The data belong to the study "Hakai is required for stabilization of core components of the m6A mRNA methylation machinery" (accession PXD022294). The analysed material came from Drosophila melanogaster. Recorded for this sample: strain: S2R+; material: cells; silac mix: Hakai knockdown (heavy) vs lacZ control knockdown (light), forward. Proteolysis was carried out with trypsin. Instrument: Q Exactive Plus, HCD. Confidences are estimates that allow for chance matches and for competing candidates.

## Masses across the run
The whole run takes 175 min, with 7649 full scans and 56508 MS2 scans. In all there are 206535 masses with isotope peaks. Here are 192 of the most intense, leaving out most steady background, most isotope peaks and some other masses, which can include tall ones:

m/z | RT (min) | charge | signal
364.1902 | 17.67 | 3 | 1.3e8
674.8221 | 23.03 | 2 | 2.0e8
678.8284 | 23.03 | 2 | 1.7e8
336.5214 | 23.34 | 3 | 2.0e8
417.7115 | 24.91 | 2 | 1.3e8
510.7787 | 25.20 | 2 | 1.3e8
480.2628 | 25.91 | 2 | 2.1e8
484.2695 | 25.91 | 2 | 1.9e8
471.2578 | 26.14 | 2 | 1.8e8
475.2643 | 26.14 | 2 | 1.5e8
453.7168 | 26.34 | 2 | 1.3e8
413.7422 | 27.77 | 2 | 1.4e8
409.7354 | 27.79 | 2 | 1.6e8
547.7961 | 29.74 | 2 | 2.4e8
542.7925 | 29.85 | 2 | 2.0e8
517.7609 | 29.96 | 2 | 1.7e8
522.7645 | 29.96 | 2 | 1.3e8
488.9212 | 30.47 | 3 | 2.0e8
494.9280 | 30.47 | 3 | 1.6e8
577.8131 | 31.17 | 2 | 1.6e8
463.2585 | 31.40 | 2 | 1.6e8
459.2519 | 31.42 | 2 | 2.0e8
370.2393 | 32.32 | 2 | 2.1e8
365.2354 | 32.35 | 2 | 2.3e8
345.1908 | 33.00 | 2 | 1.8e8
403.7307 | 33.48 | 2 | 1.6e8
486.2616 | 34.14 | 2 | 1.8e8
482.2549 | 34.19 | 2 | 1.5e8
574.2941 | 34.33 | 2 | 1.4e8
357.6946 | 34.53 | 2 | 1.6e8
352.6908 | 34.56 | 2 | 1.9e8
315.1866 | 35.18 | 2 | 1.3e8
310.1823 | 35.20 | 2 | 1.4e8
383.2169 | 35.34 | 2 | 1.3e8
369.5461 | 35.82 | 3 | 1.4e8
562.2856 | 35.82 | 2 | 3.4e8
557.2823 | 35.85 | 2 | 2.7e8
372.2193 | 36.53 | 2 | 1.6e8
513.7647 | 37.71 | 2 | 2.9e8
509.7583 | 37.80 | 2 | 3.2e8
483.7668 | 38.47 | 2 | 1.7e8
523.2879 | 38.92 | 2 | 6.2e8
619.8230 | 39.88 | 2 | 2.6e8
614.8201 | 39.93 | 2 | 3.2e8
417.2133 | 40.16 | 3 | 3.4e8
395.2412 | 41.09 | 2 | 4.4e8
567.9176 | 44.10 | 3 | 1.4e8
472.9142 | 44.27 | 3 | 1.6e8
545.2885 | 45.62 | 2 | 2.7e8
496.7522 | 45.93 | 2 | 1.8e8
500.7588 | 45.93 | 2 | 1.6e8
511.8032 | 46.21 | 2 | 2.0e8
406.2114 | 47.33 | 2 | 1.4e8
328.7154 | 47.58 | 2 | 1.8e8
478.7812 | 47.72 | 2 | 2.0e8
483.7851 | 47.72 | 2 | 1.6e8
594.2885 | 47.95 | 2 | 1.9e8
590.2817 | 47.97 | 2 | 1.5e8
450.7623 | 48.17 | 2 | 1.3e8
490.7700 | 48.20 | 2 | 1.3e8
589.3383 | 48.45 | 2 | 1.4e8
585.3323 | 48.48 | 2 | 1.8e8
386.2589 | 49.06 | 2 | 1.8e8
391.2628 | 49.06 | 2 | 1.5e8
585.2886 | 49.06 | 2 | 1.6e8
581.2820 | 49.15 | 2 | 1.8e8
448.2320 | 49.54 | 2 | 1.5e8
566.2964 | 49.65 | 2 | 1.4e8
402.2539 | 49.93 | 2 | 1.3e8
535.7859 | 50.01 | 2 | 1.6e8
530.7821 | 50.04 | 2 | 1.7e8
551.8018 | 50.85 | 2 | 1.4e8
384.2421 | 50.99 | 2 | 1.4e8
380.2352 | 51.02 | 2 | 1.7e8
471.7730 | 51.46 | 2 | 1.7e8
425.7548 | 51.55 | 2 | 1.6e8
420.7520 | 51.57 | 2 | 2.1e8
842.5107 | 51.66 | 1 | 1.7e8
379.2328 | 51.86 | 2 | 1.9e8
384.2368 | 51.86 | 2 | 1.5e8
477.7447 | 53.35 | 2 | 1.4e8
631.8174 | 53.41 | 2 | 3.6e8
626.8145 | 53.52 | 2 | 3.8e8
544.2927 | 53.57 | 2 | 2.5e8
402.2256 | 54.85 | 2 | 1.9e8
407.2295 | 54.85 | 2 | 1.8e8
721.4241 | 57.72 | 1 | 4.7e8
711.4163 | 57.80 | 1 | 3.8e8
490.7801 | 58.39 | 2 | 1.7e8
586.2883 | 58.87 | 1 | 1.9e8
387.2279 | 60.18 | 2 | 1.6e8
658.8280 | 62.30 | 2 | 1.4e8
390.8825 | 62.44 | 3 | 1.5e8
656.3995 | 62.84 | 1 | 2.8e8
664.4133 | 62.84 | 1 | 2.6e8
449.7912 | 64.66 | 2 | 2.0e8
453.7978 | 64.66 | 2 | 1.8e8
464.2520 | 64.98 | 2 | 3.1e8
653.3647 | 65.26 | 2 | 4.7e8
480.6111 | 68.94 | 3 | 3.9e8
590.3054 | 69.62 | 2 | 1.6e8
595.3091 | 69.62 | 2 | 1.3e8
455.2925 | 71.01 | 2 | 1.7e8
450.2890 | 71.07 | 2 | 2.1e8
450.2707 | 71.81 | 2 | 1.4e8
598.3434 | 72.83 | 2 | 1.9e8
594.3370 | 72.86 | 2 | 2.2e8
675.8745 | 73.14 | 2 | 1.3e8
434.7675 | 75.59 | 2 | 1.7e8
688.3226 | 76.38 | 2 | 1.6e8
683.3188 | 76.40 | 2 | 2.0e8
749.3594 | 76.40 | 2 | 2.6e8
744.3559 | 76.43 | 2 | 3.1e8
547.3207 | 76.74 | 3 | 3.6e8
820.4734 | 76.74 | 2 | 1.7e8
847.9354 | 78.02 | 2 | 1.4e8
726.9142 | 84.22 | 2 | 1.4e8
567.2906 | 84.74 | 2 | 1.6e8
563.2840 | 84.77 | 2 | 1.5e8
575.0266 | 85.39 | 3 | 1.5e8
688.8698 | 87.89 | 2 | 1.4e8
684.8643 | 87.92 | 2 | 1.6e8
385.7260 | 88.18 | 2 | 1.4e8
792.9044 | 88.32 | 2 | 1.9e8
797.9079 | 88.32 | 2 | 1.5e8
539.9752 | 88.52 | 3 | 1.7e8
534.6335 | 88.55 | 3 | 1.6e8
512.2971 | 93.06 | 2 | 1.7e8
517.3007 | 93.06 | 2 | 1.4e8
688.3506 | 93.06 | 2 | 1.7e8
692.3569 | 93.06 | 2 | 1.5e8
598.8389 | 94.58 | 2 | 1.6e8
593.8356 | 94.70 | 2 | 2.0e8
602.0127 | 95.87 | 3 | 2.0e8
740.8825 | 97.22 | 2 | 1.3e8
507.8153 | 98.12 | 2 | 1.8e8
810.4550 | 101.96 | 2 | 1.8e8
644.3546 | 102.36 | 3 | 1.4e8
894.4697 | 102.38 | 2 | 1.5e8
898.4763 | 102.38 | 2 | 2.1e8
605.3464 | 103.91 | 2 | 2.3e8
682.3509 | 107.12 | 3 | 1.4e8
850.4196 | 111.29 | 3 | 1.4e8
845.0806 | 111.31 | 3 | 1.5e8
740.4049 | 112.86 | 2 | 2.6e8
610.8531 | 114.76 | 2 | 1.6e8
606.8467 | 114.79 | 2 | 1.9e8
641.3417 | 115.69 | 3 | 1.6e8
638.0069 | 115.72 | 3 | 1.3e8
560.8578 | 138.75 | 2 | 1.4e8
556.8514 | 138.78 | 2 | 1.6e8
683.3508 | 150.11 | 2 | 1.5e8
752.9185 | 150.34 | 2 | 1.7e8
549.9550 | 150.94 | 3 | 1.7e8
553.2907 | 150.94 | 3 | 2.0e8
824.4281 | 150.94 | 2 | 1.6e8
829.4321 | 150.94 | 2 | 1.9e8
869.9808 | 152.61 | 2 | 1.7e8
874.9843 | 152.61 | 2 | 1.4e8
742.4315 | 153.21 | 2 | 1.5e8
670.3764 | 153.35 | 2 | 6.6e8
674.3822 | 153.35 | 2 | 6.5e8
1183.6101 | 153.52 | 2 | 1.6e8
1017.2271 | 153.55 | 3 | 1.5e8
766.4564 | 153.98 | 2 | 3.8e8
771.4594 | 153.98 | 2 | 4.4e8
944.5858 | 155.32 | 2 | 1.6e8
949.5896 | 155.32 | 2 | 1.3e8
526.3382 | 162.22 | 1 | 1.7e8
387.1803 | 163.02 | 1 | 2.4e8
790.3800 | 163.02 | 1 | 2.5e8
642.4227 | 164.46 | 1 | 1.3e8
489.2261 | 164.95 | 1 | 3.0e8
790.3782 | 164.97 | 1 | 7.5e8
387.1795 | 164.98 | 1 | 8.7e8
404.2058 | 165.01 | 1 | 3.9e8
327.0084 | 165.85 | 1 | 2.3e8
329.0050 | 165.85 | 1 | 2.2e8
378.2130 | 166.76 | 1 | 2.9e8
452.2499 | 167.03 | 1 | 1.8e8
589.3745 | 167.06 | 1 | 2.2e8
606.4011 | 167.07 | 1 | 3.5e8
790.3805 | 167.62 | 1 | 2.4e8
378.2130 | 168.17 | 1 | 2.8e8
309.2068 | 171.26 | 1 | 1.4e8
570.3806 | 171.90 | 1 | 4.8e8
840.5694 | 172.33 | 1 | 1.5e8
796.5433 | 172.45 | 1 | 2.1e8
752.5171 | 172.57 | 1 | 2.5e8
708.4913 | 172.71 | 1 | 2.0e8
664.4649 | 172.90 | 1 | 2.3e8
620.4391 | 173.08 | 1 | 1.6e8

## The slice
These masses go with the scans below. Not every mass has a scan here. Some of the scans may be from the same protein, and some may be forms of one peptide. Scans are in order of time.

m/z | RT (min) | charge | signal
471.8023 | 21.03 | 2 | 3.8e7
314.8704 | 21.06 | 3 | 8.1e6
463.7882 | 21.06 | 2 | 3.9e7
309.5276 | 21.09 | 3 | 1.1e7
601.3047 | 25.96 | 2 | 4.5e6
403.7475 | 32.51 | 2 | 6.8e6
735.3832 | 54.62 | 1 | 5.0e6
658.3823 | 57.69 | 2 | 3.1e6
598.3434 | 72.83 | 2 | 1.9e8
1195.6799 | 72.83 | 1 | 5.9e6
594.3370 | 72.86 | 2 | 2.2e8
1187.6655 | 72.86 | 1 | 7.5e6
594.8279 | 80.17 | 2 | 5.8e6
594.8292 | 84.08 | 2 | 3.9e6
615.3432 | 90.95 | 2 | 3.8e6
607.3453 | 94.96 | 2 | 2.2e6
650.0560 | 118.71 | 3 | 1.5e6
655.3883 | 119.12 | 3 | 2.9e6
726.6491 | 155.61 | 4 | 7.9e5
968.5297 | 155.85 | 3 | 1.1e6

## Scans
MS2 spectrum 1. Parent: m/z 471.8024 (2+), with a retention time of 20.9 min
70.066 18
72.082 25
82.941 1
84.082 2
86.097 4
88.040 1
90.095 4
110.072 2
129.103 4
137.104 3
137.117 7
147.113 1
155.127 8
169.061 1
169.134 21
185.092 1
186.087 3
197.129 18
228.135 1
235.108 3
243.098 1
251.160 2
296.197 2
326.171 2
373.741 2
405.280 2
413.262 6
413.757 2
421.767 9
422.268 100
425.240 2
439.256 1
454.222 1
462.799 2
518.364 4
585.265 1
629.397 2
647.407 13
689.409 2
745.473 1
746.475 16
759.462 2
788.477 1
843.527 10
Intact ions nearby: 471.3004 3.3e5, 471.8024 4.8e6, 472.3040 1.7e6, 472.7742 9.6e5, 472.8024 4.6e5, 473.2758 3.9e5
Putative IDs:
1. VPVEINK(+8.01)K(+8.01) 99%
From: Chaperonin containing TCP1 subunit 6 (CCT6, Q9VXQ5)
Annotation:
70.066,P immonium
72.082,V immonium
86.097,L/I immonium
137.117,y1-H2O
155.127,y1
169.134,a2
197.129,b2
228.135,internal IN
251.160,internal NK(+8.01)
296.197,b3
326.171,internal PVE
373.741,y6++
405.280,y3
413.262,y7-H2O++
413.757,y7-NH3++
422.268,y7++
425.240,b4
439.256,internal PVEI
462.799,precursor-H2O++
518.364,y4
629.397,y5-H2O
647.407,y5
689.409,internal PVEINK(+8.01)
746.475,y6
788.477,b7
843.527,y7

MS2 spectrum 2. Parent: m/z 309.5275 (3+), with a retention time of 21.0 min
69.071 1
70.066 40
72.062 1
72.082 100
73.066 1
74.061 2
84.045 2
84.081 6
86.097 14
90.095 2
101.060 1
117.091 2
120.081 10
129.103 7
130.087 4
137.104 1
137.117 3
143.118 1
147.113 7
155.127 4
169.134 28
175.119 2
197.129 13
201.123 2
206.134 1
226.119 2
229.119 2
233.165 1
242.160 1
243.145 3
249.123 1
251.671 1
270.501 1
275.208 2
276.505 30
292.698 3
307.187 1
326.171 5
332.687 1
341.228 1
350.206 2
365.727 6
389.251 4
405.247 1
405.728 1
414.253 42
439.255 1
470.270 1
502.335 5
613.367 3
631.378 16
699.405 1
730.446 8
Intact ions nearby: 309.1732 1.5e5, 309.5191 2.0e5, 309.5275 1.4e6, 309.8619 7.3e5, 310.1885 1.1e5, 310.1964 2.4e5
Relative to scan 1, the neutral mass is about 16.03 Da lighter. Recurring here: scan 1's b2. Moved by the same mass, divided by the ion's charge: that scan's y3 to 389.251, y4 to 502.335, y5 to 631.378, y6 to 730.446, y6++ to 365.727.
Putative IDs:
1. VPVEINKK 99%
From: Chaperonin containing TCP1 subunit 6 (CCT6, Q9VXQ5)
Annotation:
70.066,P immonium
72.082,V immonium
74.061,y1++
84.045,E-H2O immonium
84.081,K-NH3 immonium
86.097,L/I immonium
129.103,y1-H2O
130.087,y1-NH3
147.113,y1
169.134,a2
197.129,b2
201.123,internal VE-CO
229.119,internal VE
243.145,internal NK
251.671,y4++
275.208,y2
276.505,y7+++
307.187,y5-H2O++
326.171,internal PVE
365.727,y6++
389.251,y3
405.247,y7-H2O++
414.253,y7++
439.255,internal PVEI
502.335,y4
613.367,y5-H2O
631.378,y5
730.446,y6

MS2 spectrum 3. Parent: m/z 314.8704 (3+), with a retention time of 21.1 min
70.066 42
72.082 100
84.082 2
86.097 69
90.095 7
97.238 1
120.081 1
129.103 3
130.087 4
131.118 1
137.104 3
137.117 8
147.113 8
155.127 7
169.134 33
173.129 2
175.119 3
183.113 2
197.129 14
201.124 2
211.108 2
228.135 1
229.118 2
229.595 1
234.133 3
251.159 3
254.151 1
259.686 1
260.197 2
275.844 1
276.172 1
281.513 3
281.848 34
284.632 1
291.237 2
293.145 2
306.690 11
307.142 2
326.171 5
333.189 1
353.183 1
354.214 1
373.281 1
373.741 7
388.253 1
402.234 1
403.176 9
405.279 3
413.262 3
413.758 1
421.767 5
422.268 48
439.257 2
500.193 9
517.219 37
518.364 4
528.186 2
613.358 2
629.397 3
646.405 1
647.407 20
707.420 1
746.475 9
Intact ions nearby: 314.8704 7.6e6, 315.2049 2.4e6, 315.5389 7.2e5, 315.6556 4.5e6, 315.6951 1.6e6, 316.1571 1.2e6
The same neutral mass as scan 1, at another charge and at about the same time. Shared peaks include that scan's b2, y1, y3, y4, y5, y6, y6++ and y7++.
Putative IDs:
1. VPVEINK(+8.01)K(+8.01) 99%
From: Chaperonin containing TCP1 subunit 6 (CCT6, Q9VXQ5)
Annotation:
70.066,P immonium
72.082,V immonium
86.097,L/I immonium
137.117,y1-H2O
155.127,y1
169.134,a2
197.129,b2
201.124,internal VE-CO
211.108,internal VE-H2O
228.135,internal IN
229.118,internal VE
251.159,internal NK(+8.01)
259.686,y4++
281.848,y7+++
291.237,y2
326.171,internal PVE
373.741,y6++
388.253,y3-NH3
405.279,y3
413.262,y7-H2O++
413.758,y7-NH3++
422.268,y7++
439.257,internal PVEI
518.364,y4
629.397,y5-H2O
647.407,y5
746.475,y6

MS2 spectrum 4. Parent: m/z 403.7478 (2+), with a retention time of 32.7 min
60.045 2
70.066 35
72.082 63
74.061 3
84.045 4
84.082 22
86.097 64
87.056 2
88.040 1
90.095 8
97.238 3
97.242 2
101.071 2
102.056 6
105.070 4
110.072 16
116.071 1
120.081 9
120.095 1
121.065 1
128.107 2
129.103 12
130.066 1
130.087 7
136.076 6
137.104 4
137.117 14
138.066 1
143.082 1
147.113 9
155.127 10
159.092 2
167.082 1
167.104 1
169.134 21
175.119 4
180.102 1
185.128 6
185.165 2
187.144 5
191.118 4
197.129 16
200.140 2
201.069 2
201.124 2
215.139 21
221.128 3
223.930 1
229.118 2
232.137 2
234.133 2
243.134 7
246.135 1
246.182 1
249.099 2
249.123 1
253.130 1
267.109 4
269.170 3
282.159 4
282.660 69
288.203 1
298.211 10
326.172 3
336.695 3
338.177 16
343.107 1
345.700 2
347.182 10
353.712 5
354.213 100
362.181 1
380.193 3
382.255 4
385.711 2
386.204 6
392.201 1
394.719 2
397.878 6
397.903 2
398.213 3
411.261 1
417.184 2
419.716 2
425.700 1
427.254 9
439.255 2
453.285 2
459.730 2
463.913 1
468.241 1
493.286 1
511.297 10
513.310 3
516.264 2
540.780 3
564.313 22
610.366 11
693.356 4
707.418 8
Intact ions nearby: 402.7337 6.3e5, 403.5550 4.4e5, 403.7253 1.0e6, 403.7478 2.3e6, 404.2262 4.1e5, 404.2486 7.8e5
Against scan 3, the neutral mass is about 136.11 Da lighter. Recurring here: that scan's b2 and y1. Shifted by that mass, divided by the ion's charge: scan 3's y3 to 269.170 (y2 here), y4 to 382.255 (y3 here), y5 to 511.297 (y4 here), y6 to 610.366 (y5 here), y7++ to 354.213 (y6++ here).
Putative IDs:
1. VPVEINK(+8.01) 99%
From: Chaperonin containing TCP1 subunit 6 (CCT6, Q9VXQ5)
Annotation:
70.066,P immonium
72.082,V immonium
84.045,E-H2O immonium
86.097,L/I immonium
87.056,N immonium
102.056,E immonium
137.117,y1-H2O
155.127,y1
169.134,a2
197.129,b2
201.124,internal VE-CO
215.139,internal EI-CO
229.118,internal VE
243.134,internal EI
269.170,y2
326.172,internal PVE
345.700,y6-NH3++
354.213,y6++
382.255,y3
439.255,internal PVEI
493.286,y4-H2O
511.297,y4
610.366,y5
707.418,y6

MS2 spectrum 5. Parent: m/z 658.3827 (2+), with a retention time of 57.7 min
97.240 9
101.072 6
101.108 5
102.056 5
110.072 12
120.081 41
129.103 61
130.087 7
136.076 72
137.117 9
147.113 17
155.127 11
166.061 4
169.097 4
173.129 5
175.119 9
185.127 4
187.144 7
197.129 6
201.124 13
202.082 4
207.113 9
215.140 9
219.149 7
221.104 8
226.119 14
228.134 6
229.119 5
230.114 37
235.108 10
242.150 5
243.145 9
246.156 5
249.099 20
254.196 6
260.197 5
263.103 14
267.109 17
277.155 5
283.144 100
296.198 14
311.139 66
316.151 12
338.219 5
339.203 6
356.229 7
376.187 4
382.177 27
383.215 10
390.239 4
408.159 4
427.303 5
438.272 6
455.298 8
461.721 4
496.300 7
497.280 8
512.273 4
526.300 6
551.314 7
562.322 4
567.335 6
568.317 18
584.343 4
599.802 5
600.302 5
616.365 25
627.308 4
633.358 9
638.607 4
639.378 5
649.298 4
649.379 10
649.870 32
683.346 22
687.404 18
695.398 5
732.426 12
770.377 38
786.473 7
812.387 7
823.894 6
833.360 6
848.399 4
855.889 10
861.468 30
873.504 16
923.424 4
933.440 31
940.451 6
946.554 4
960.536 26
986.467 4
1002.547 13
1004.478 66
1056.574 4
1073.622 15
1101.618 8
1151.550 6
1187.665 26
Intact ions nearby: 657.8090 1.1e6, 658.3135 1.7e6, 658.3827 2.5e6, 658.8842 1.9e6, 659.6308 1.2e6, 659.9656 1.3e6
Putative IDs:
1. KNLVEVANTSLK 99%
From: Chaperonin containing TCP1 subunit 6 (CCT6, Q9VXQ5)
Annotation:
101.108,a1
102.056,E immonium
129.103,y1-H2O
130.087,y1-NH3
147.113,y1
226.119,b2-NH3
243.145,b2
260.197,y2
338.219,b3-H2O
339.203,b3-NH3
356.229,b3
427.303,a4
438.272,b4-NH3
455.298,b4
562.322,y5
584.343,b5
633.358,y6
649.379,precursor-H2O++
649.870,precursor-NH3++
732.426,y7
861.468,y8
960.536,y9
1056.574,b10
1073.622,y10
1187.665,y11

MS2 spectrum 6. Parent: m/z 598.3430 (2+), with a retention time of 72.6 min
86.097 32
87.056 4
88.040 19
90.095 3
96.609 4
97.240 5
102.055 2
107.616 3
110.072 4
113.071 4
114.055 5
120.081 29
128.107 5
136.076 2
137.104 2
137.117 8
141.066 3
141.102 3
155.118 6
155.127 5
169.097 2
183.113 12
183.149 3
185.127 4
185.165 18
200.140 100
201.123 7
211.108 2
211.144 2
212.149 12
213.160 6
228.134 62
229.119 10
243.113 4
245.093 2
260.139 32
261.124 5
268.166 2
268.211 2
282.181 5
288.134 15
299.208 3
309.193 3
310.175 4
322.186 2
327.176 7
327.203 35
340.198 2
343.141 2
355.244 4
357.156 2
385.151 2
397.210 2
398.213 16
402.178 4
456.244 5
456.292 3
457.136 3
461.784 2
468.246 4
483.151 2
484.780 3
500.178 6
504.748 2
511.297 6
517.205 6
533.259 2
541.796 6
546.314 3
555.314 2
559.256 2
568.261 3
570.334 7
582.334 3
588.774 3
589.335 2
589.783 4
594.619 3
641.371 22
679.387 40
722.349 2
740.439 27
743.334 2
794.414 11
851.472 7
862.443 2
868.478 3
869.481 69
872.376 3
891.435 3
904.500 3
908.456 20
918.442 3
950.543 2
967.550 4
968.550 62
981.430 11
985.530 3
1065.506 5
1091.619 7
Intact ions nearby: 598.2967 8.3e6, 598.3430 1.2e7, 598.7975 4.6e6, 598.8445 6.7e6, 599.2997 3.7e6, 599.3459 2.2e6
Putative IDs:
1. NLVEVANTSLK(+8.01) 99%
From: Chaperonin containing TCP1 subunit 6 (CCT6, Q9VXQ5)
Annotation:
86.097,L/I immonium
87.056,a1
102.055,E immonium
137.117,y1-H2O
155.127,y1
183.113,internal SL-H2O
185.165,internal LV-CO
200.140,a2
201.123,internal SL
211.108,b2-NH3
213.160,internal LV
228.134,b2
229.119,internal VE
268.211,y2
299.208,a3
309.193,b3-H2O
310.175,b3-NH3
327.203,b3
355.244,y3
456.244,b4
456.292,y4
484.780,y9++
555.314,b5
570.334,y5
589.335,precursor-H2O++
641.371,y6
740.439,y7
851.472,y8-H2O
869.481,y8
950.543,y9-H2O
968.550,y9

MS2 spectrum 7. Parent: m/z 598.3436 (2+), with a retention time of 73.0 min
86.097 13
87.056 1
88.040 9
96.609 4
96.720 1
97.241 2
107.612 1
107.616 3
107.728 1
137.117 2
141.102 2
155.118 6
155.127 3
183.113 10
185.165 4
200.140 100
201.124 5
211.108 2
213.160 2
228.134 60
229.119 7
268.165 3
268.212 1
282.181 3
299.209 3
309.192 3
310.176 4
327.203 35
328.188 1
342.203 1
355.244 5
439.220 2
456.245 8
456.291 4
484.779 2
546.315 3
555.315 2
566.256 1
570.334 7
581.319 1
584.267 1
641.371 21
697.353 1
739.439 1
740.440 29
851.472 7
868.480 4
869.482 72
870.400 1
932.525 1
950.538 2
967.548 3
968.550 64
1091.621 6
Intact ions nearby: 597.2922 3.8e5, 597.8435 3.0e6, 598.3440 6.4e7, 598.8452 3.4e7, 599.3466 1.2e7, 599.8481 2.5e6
Same precursor as scan 6 and at about the same time. Shared peaks include scan 6's y3, y4, y5, y6, y7, y8, y9 and y9++.
Putative IDs:
1. NLVEVANTSLK(+8.01) 99%
From: Chaperonin containing TCP1 subunit 6 (CCT6, Q9VXQ5)
Annotation:
86.097,L/I immonium
87.056,a1
137.117,y1-H2O
155.127,y1
183.113,internal SL-H2O
185.165,internal LV-CO
200.140,a2
201.124,internal SL
211.108,b2-NH3
213.160,internal LV
228.134,b2
229.119,internal VE
268.212,y2
299.209,a3
309.192,b3-H2O
310.176,b3-NH3
327.203,b3
328.188,internal VEV
342.203,internal LVE
355.244,y3
439.220,b4-NH3
456.245,b4
456.291,y4
484.779,y9++
555.315,b5
570.334,y5
641.371,y6
740.440,y7
851.472,y8-H2O
869.482,y8
950.538,y9-H2O
968.550,y9

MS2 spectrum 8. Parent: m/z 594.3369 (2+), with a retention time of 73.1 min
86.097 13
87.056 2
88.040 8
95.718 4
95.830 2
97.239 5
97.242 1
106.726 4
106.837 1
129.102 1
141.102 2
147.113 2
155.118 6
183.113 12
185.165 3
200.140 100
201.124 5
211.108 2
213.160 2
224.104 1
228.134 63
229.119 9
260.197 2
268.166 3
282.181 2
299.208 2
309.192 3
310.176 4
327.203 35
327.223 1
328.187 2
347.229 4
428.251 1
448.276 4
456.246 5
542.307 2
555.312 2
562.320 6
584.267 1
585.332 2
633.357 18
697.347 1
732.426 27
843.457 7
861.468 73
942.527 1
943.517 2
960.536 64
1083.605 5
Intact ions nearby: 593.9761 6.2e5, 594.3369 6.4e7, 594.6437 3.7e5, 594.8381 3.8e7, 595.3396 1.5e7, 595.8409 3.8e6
Against scan 6, the neutral mass is about 8.01 Da lighter. Recurring here: scan 6's b2, b3, b4 and b5. Shifted by that mass: scan 6's y1 to 147.113, y2 to 260.197, y3 to 347.229, y4 to 448.276, y5 to 562.320.
Putative IDs:
1. NLVEVANTSLK 99%
From: Chaperonin containing TCP1 subunit 6 (CCT6, Q9VXQ5)
Annotation:
86.097,L/I immonium
87.056,a1
129.102,y1-H2O
147.113,y1
183.113,internal SL-H2O
185.165,internal LV-CO
200.140,a2
201.124,internal SL
211.108,b2-NH3
213.160,internal LV
228.134,b2
229.119,internal VE
260.197,y2
299.208,a3
309.192,b3-H2O
310.176,b3-NH3
327.203,b3
328.187,internal VEV
347.229,y3
428.251,a4
448.276,y4
456.246,b4
555.312,b5
562.320,y5
585.332,precursor-H2O++
633.357,y6
732.426,y7
843.457,y8-H2O
861.468,y8
942.527,y9-H2O
943.517,y9-NH3
960.536,y9

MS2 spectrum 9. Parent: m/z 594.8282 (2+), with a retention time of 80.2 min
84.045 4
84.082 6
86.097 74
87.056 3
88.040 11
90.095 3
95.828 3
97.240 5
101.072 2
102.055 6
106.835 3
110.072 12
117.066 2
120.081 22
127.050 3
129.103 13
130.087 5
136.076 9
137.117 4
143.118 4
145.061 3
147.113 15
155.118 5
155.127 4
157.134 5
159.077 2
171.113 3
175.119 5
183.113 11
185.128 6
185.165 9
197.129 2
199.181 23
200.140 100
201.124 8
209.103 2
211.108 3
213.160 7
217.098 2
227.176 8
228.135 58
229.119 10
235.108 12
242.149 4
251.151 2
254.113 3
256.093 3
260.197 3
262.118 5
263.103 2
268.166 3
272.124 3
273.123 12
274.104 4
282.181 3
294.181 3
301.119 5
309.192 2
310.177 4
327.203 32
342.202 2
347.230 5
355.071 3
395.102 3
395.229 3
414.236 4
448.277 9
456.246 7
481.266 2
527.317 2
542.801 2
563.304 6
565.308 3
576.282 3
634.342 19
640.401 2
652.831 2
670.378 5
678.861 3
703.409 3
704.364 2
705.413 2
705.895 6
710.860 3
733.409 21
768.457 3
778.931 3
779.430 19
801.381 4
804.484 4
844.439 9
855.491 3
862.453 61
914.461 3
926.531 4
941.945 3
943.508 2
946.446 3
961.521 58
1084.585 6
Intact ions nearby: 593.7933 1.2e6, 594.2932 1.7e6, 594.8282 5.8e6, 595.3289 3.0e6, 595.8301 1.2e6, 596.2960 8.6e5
Compared with scan 8, the neutral mass is about 0.98 Da heavier. The peaks in common include scan 8's b2, b3, b4, y1, y2, y3 and y4. Shifted by that mass: scan 8's y5 to 563.304, y6 to 634.342, y7 to 733.409, y8 to 862.453, y9 to 961.521.
Putative IDs:
1. NLVEVAN(+0.98)TSLK 99%
From: Chaperonin containing TCP1 subunit 6 (CCT6, Q9VXQ5)
Annotation:
84.045,E-H2O immonium
84.082,K-NH3 immonium
86.097,L/I immonium
87.056,a1
102.055,E immonium
129.103,y1-H2O
130.087,y1-NH3
143.118,internal VA-CO
147.113,y1
171.113,internal VA
183.113,internal SL-H2O
185.165,internal LV-CO
200.140,a2
201.124,internal SL
211.108,b2-NH3
213.160,internal LV
228.135,b2
229.119,internal VE
260.197,y2
309.192,b3-H2O
310.177,b3-NH3
327.203,b3
342.202,internal LVE
347.230,y3
448.277,y4
456.246,b4
481.266,y9++
563.304,y5
634.342,y6
733.409,y7
844.439,y8-H2O
862.453,y8
943.508,y9-H2O
961.521,y9

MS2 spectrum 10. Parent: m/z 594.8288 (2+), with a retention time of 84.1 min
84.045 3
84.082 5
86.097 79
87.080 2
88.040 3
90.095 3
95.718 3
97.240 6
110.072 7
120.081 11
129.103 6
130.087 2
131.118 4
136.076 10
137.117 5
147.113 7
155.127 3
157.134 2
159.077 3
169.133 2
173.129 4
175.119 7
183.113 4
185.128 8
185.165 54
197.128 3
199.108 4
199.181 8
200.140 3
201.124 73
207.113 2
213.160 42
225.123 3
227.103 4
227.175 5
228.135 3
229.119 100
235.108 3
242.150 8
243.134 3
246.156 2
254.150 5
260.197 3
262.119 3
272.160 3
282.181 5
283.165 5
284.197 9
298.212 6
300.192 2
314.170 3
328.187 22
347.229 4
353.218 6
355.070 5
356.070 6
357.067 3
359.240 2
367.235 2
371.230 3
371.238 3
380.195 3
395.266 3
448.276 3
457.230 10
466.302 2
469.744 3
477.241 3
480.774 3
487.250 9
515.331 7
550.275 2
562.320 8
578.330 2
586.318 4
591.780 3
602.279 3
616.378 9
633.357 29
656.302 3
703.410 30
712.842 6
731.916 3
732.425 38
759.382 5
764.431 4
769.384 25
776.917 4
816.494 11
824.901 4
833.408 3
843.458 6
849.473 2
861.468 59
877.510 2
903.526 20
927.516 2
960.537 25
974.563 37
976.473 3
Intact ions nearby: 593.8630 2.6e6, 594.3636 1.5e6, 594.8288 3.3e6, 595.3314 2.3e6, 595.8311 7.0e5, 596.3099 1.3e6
The same precursor as scan 9, but 4 min later. A modification may sit on another residue here, which would move the fragments between the two sites. Recurring here: scan 9's y1, y2, y3 and y4.
Putative IDs:
1. N(+0.98)LVEVANTSLK 98%
From: Chaperonin containing TCP1 subunit 6 (CCT6, Q9VXQ5)
Annotation:
84.045,E-H2O immonium
84.082,K-NH3 immonium
86.097,L/I immonium
88.040,a1
129.103,y1-H2O
130.087,y1-NH3
147.113,y1
185.165,internal LV-CO
201.124,a2
213.160,internal LV
229.119,b2
260.197,y2
300.192,a3
328.187,b3
347.229,y3
448.276,y4
457.230,b4
480.774,y9++
562.320,y5
586.318,precursor-NH3++
633.357,y6
732.425,y7
843.458,y8-H2O
861.468,y8
960.537,y9

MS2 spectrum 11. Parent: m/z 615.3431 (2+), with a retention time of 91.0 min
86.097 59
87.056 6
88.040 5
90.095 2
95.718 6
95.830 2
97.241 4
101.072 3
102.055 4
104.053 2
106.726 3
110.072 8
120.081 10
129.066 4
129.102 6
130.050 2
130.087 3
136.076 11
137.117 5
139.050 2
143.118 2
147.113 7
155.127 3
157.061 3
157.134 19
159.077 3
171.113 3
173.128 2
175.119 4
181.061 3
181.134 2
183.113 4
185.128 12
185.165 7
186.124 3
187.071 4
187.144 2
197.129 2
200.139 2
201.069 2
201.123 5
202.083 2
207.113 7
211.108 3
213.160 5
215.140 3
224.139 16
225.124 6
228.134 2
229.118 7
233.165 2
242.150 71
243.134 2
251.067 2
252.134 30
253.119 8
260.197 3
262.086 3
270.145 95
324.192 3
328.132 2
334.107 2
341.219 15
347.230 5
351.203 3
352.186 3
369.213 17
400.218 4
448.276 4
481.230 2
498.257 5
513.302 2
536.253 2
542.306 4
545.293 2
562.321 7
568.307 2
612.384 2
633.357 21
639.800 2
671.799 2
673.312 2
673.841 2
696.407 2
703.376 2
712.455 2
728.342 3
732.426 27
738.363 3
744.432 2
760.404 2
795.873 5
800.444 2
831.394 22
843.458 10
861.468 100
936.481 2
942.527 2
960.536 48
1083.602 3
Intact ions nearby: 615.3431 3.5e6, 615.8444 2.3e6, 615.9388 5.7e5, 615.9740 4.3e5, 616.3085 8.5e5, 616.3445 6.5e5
Compared with scan 8, this peptide measures about 42.01 Da heavier. Recurring here: scan 8's y2, y3, y4, y5, y6, y7, y8 and y9. Shifted by that mass: scan 8's b2 to 270.145, b3 to 369.213, b4 to 498.257.
Putative IDs:
1. (+42.01)-NLVEVANTSLK 55%
2. none of these 45%
From: Chaperonin containing TCP1 subunit 6 (CCT6, Q9VXQ5), if the peptide is right
Annotation:
86.097,L/I immonium
87.056,N immonium
102.055,E immonium
129.066,a1
129.102,y1-H2O
130.087,y1-NH3
143.118,internal VA-CO
147.113,y1
157.061,b1
171.113,internal VA
173.128,internal SL-CO
183.113,internal SL-H2O
185.165,internal LV-CO
201.123,internal SL
211.108,internal VE-H2O
213.160,internal LV
229.118,internal VE
242.150,a2
252.134,b2-H2O
253.119,b2-NH3
260.197,y2
270.145,b2
341.219,a3
347.230,y3
351.203,b3-H2O
352.186,b3-NH3
369.213,b3
448.276,y4
481.230,b4-NH3
498.257,b4
545.293,y5-NH3
562.321,y5
633.357,y6
732.426,y7
843.458,y8-H2O
861.468,y8
942.527,y9-H2O
960.536,y9

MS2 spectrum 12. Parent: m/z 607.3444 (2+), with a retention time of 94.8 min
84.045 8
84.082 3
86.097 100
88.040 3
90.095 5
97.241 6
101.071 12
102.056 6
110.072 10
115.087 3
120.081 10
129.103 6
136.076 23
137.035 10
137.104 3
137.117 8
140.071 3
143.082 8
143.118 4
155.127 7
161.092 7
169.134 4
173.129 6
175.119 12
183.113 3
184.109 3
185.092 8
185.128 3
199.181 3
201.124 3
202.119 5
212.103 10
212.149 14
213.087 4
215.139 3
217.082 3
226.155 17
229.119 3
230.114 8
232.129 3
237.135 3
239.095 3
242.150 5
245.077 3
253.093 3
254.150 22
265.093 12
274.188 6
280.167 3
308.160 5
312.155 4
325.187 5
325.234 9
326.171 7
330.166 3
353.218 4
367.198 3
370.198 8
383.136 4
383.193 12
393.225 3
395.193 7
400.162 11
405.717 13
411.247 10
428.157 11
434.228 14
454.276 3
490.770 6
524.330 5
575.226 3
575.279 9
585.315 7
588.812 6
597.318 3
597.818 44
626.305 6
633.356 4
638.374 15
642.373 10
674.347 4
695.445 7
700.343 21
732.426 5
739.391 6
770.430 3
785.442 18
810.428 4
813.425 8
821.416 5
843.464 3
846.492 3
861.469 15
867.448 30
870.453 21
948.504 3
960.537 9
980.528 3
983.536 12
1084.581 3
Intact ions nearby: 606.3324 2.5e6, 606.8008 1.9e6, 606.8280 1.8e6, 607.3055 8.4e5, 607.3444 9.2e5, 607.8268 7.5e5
Relative to scan 8, this peptide measures about 26.01 Da heavier. Recurring here: scan 8's y6, y7, y8 and y9. Shifted by that mass: that scan's b2 to 254.150, b3 to 353.218.
Putative IDs:
1. (+26.02)-NLVEVANTSLK 70%
2. none of these 30%
From: Chaperonin containing TCP1 subunit 6 (CCT6, Q9VXQ5), if the peptide is right
Annotation:
84.045,E-H2O immonium
84.082,K-NH3 immonium
86.097,L/I immonium
102.056,E immonium
129.103,y1-H2O
226.155,a2
254.150,b2
353.218,b3
633.356,y6
732.426,y7
843.464,y8-H2O
861.469,y8
960.537,y9

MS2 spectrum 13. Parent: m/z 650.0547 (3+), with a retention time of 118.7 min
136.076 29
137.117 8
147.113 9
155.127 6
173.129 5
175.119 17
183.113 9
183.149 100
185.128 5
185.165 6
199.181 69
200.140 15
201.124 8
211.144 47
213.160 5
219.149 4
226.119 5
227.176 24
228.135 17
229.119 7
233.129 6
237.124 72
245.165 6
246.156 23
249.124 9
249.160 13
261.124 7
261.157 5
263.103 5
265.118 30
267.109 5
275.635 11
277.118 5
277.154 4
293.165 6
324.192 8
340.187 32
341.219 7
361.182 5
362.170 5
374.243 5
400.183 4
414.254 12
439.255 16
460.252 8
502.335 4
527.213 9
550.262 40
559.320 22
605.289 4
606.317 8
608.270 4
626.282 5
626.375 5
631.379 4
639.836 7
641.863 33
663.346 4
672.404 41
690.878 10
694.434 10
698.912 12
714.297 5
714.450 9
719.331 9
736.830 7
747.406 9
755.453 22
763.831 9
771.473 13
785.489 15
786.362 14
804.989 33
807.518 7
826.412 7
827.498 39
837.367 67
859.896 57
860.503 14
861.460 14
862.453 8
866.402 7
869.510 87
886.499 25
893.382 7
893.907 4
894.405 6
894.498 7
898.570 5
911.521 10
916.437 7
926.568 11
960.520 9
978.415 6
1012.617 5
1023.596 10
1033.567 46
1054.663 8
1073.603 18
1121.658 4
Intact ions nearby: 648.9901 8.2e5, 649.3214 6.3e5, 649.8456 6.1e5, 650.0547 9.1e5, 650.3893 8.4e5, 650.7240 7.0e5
Against scan 2, the neutral mass is about 1021.58 Da heavier. Shared peaks include scan 2's y1, y4, y5 and y7++.
Putative IDs:
1. (+26.02)-ALEVLDQVKVPVEINKK 75%
2. none of these 25%
From: Chaperonin containing TCP1 subunit 6 (CCT6, Q9VXQ5), if the peptide is right
Annotation:
147.113,y1
183.149,a2
211.144,b2
340.187,b3
414.254,y7++
439.255,b4
502.335,y4
631.379,y5
698.912,y12++
755.453,y13++
804.989,y14++
827.498,y7
860.503,y15-H2O++
869.510,y15++
894.498,b8
926.568,y8
1054.663,y9
1121.658,b10

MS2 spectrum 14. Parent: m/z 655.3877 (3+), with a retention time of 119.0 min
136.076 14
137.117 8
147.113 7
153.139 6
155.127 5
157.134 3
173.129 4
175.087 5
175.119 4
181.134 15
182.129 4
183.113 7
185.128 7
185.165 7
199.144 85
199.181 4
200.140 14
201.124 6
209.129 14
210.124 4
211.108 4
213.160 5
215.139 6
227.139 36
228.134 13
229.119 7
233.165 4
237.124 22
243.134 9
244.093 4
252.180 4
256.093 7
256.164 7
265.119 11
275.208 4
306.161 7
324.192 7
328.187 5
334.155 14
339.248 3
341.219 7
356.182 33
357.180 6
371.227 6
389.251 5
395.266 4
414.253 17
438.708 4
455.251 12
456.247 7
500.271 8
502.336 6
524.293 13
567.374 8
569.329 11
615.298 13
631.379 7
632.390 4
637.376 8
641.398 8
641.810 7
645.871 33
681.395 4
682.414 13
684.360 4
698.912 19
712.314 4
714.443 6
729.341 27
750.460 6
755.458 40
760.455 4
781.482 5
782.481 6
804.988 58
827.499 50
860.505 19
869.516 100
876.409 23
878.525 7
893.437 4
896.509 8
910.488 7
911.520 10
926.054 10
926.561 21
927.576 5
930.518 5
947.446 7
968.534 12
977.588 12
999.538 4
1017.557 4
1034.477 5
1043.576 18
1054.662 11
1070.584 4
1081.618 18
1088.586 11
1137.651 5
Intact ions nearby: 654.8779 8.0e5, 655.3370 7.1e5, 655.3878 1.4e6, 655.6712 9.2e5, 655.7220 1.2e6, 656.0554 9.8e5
Compared with scan 2, this peptide measures about 1037.58 Da heavier. The peaks in common include that scan's y1, y2, y3, y4, y5 and y7++.
Putative IDs:
1. (+42.01)-ALEVLDQVKVPVEINKK 70%
2. none of these 30%
From: Chaperonin containing TCP1 subunit 6 (CCT6, Q9VXQ5), if the peptide is right
Annotation:
147.113,y1
185.165,internal VL-CO
199.144,a2
200.140,internal QV-CO
201.124,internal EV-CO
209.129,b2-H2O
211.108,internal EV-H2O
213.160,internal VL
215.139,internal LE-CO
227.139,b2
228.134,internal QV
229.119,internal EV
243.134,internal LE
244.093,internal DQ
275.208,y2
328.187,a3
356.182,b3
357.180,internal LDQ
389.251,y3
414.253,y7++
455.251,b4
456.247,internal VLDQ
502.336,y4
569.329,b10++
631.379,y5
632.390,y11-H2O++
641.398,y11++
681.395,internal PVEINK
698.912,y12++
755.458,y13++
804.988,y14++
827.499,y7
860.505,y15-H2O++
869.516,y15++
910.488,b8
926.054,y16++
926.561,y8
1054.662,y9
1137.651,b10

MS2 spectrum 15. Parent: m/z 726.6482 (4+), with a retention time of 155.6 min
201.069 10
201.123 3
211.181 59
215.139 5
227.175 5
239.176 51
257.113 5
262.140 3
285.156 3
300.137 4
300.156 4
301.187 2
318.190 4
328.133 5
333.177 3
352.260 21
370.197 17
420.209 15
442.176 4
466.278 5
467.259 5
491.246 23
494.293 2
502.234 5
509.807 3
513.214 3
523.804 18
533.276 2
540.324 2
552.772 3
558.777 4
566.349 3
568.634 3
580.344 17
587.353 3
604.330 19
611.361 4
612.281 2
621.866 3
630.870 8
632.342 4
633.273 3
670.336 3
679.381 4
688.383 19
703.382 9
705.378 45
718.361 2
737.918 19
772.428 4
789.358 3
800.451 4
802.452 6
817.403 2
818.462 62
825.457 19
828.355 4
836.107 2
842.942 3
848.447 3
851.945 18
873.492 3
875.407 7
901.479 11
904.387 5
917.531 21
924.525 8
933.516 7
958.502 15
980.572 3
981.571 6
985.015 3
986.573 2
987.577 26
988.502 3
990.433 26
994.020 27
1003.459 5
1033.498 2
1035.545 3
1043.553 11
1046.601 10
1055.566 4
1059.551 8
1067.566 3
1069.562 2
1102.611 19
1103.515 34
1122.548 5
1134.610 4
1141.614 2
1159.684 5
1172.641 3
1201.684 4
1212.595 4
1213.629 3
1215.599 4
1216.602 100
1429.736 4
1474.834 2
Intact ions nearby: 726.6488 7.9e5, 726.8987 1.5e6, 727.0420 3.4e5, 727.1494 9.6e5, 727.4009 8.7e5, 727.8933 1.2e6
Putative IDs:
1. TKVHPALADLLTDVC(+125.05)VNAVLTIASADK 99%
From: Chaperonin containing TCP1 subunit 6 (CCT6, Q9VXQ5)
Annotation:
215.139,internal LT
227.175,internal LL
262.140,y2
285.156,internal VNA
300.137,internal VC(+125.05)-CO
300.156,internal LAD
328.133,internal VC(+125.05)
333.177,y3
420.209,y4
442.176,internal C(+125.05)VN
466.278,b4
467.259,b9++
491.246,y5
513.214,internal C(+125.05)VNA
523.804,b10++
580.344,b11++
604.330,y6
621.866,b12-H2O++
630.870,b12++
679.381,b13-H2O++
688.383,b13++
705.378,y7
737.918,b14++
800.451,y8-H2O
818.462,y8
842.942,b15-H2O++
851.945,b15++
901.479,b16++
917.531,y9
933.516,b9
958.502,b17++
985.015,b18-H2O++
994.020,b18++
1043.553,b19++
1046.601,b10
1102.611,y11
1141.614,b21-H2O++
1159.684,b11
1201.684,y12
1429.736,y13
1474.834,b14

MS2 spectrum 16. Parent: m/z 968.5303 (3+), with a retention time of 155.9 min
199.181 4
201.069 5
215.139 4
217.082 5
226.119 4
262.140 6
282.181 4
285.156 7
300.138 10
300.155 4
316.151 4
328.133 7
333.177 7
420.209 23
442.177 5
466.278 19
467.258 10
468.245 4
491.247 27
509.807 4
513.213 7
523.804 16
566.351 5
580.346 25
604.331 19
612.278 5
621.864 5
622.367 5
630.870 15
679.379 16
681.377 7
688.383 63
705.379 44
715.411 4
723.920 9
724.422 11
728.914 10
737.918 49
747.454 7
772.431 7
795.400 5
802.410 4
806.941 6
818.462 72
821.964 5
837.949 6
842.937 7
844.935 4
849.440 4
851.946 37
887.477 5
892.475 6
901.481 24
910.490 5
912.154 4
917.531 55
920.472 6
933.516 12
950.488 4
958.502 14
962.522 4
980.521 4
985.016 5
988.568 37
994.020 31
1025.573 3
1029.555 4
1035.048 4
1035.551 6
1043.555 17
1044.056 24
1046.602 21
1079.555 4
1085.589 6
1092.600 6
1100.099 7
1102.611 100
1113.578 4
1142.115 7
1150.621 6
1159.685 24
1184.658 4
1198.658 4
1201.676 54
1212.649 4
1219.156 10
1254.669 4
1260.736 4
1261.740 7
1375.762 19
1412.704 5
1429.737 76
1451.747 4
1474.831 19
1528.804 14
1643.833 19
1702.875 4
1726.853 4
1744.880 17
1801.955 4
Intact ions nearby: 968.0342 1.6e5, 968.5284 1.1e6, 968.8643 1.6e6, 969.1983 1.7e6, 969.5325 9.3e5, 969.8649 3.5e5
The same neutral mass as scan 15, in a different charge state and at about the same time. The peaks in common include that scan's y5, y6, y7, y8, y9, y11, y12 and y13.
Putative IDs:
1. TKVHPALADLLTDVC(+125.05)VNAVLTIASADK 98%
From: Chaperonin containing TCP1 subunit 6 (CCT6, Q9VXQ5)
Annotation:
215.139,internal LT
217.082,internal TD
262.140,y2
282.181,internal PAL
285.156,internal VNA
300.138,internal VC(+125.05)-CO
300.155,internal LAD
316.151,y3-NH3
328.133,internal VC(+125.05)
333.177,y3
420.209,y4
442.177,internal C(+125.05)VN
466.278,b4
467.258,b9++
468.245,internal PALAD
491.247,y5
513.213,internal C(+125.05)VNA
523.804,b10++
580.346,b11++
604.331,y6
621.864,b12-H2O++
622.367,b12-H2O++ isotope
630.870,b12++
679.379,b13-H2O++
688.383,b13++
705.379,y7
728.914,b14-H2O++
737.918,b14++
747.454,b7
818.462,y8
842.937,b15-H2O++
851.946,b15++
892.475,b16-H2O++
901.481,b16++
917.531,y9
920.472,y17-H2O++
933.516,b9
958.502,b17++
962.522,precursor-H2O+++
985.016,b18-H2O++
988.568,y10
994.020,b18++
1035.048,b19-NH3++
1035.551,b19-NH3++ isotope
1043.555,b19++
1044.056,b19++ isotope
1046.602,b10
1085.589,y11-NH3
1100.099,b20++
1102.611,y11
1142.115,b21-NH3++
1150.621,b21++
1159.685,b11
1184.658,y12-NH3
1198.658,b22-NH3++
1201.676,y12
1260.736,b12
1261.740,b12 isotope
1375.762,b13
1412.704,y13-NH3
1429.737,y13
1474.831,b14
1528.804,y14
1643.833,y15
1702.875,b15
1744.880,y16
1801.955,b16

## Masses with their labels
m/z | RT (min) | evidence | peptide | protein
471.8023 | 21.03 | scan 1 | VPVEINK(+8.01)K(+8.01) | CCT6
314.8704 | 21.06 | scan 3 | VPVEINK(+8.01)K(+8.01) | CCT6
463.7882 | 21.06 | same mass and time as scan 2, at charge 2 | VPVEINKK | CCT6
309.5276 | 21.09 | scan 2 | VPVEINKK | CCT6
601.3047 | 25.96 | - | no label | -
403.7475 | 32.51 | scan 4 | VPVEINK(+8.01) | CCT6
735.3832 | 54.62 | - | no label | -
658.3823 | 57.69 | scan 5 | KNLVEVANTSLK | CCT6
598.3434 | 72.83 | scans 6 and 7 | NLVEVANTSLK(+8.01) | CCT6
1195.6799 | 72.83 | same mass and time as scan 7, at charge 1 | NLVEVANTSLK(+8.01) | CCT6
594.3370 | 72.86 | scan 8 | NLVEVANTSLK | CCT6
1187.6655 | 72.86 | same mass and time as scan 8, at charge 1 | NLVEVANTSLK | CCT6
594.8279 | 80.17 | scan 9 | NLVEVAN(+0.98)TSLK | CCT6
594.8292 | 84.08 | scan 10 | N(+0.98)LVEVANTSLK | CCT6
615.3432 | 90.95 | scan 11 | (+42.01)-NLVEVANTSLK (uncertain) | CCT6, if the peptide is right
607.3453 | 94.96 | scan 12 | (+26.02)-NLVEVANTSLK (uncertain) | CCT6, if the peptide is right
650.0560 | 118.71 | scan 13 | (+26.02)-ALEVLDQVKVPVEINKK (uncertain) | CCT6, if the peptide is right
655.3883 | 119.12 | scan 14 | (+42.01)-ALEVLDQVKVPVEINKK (uncertain) | CCT6, if the peptide is right
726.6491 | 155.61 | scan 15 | TKVHPALADLLTDVC(+125.05)VNAVLTIASADK | CCT6
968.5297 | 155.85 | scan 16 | TKVHPALADLLTDVC(+125.05)VNAVLTIASADK | CCT6

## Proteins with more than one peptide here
- Scans 1, 2, 3, 4, 5, 6, 7, 8, 9, 10, 15 and 16: 5 peptides of Chaperonin containing TCP1 subunit 6 (CCT6, Q9VXQ5). These scans cover residues 139-184 of its 533 residues. Scans 11, 12, 13 and 14 may belong here too.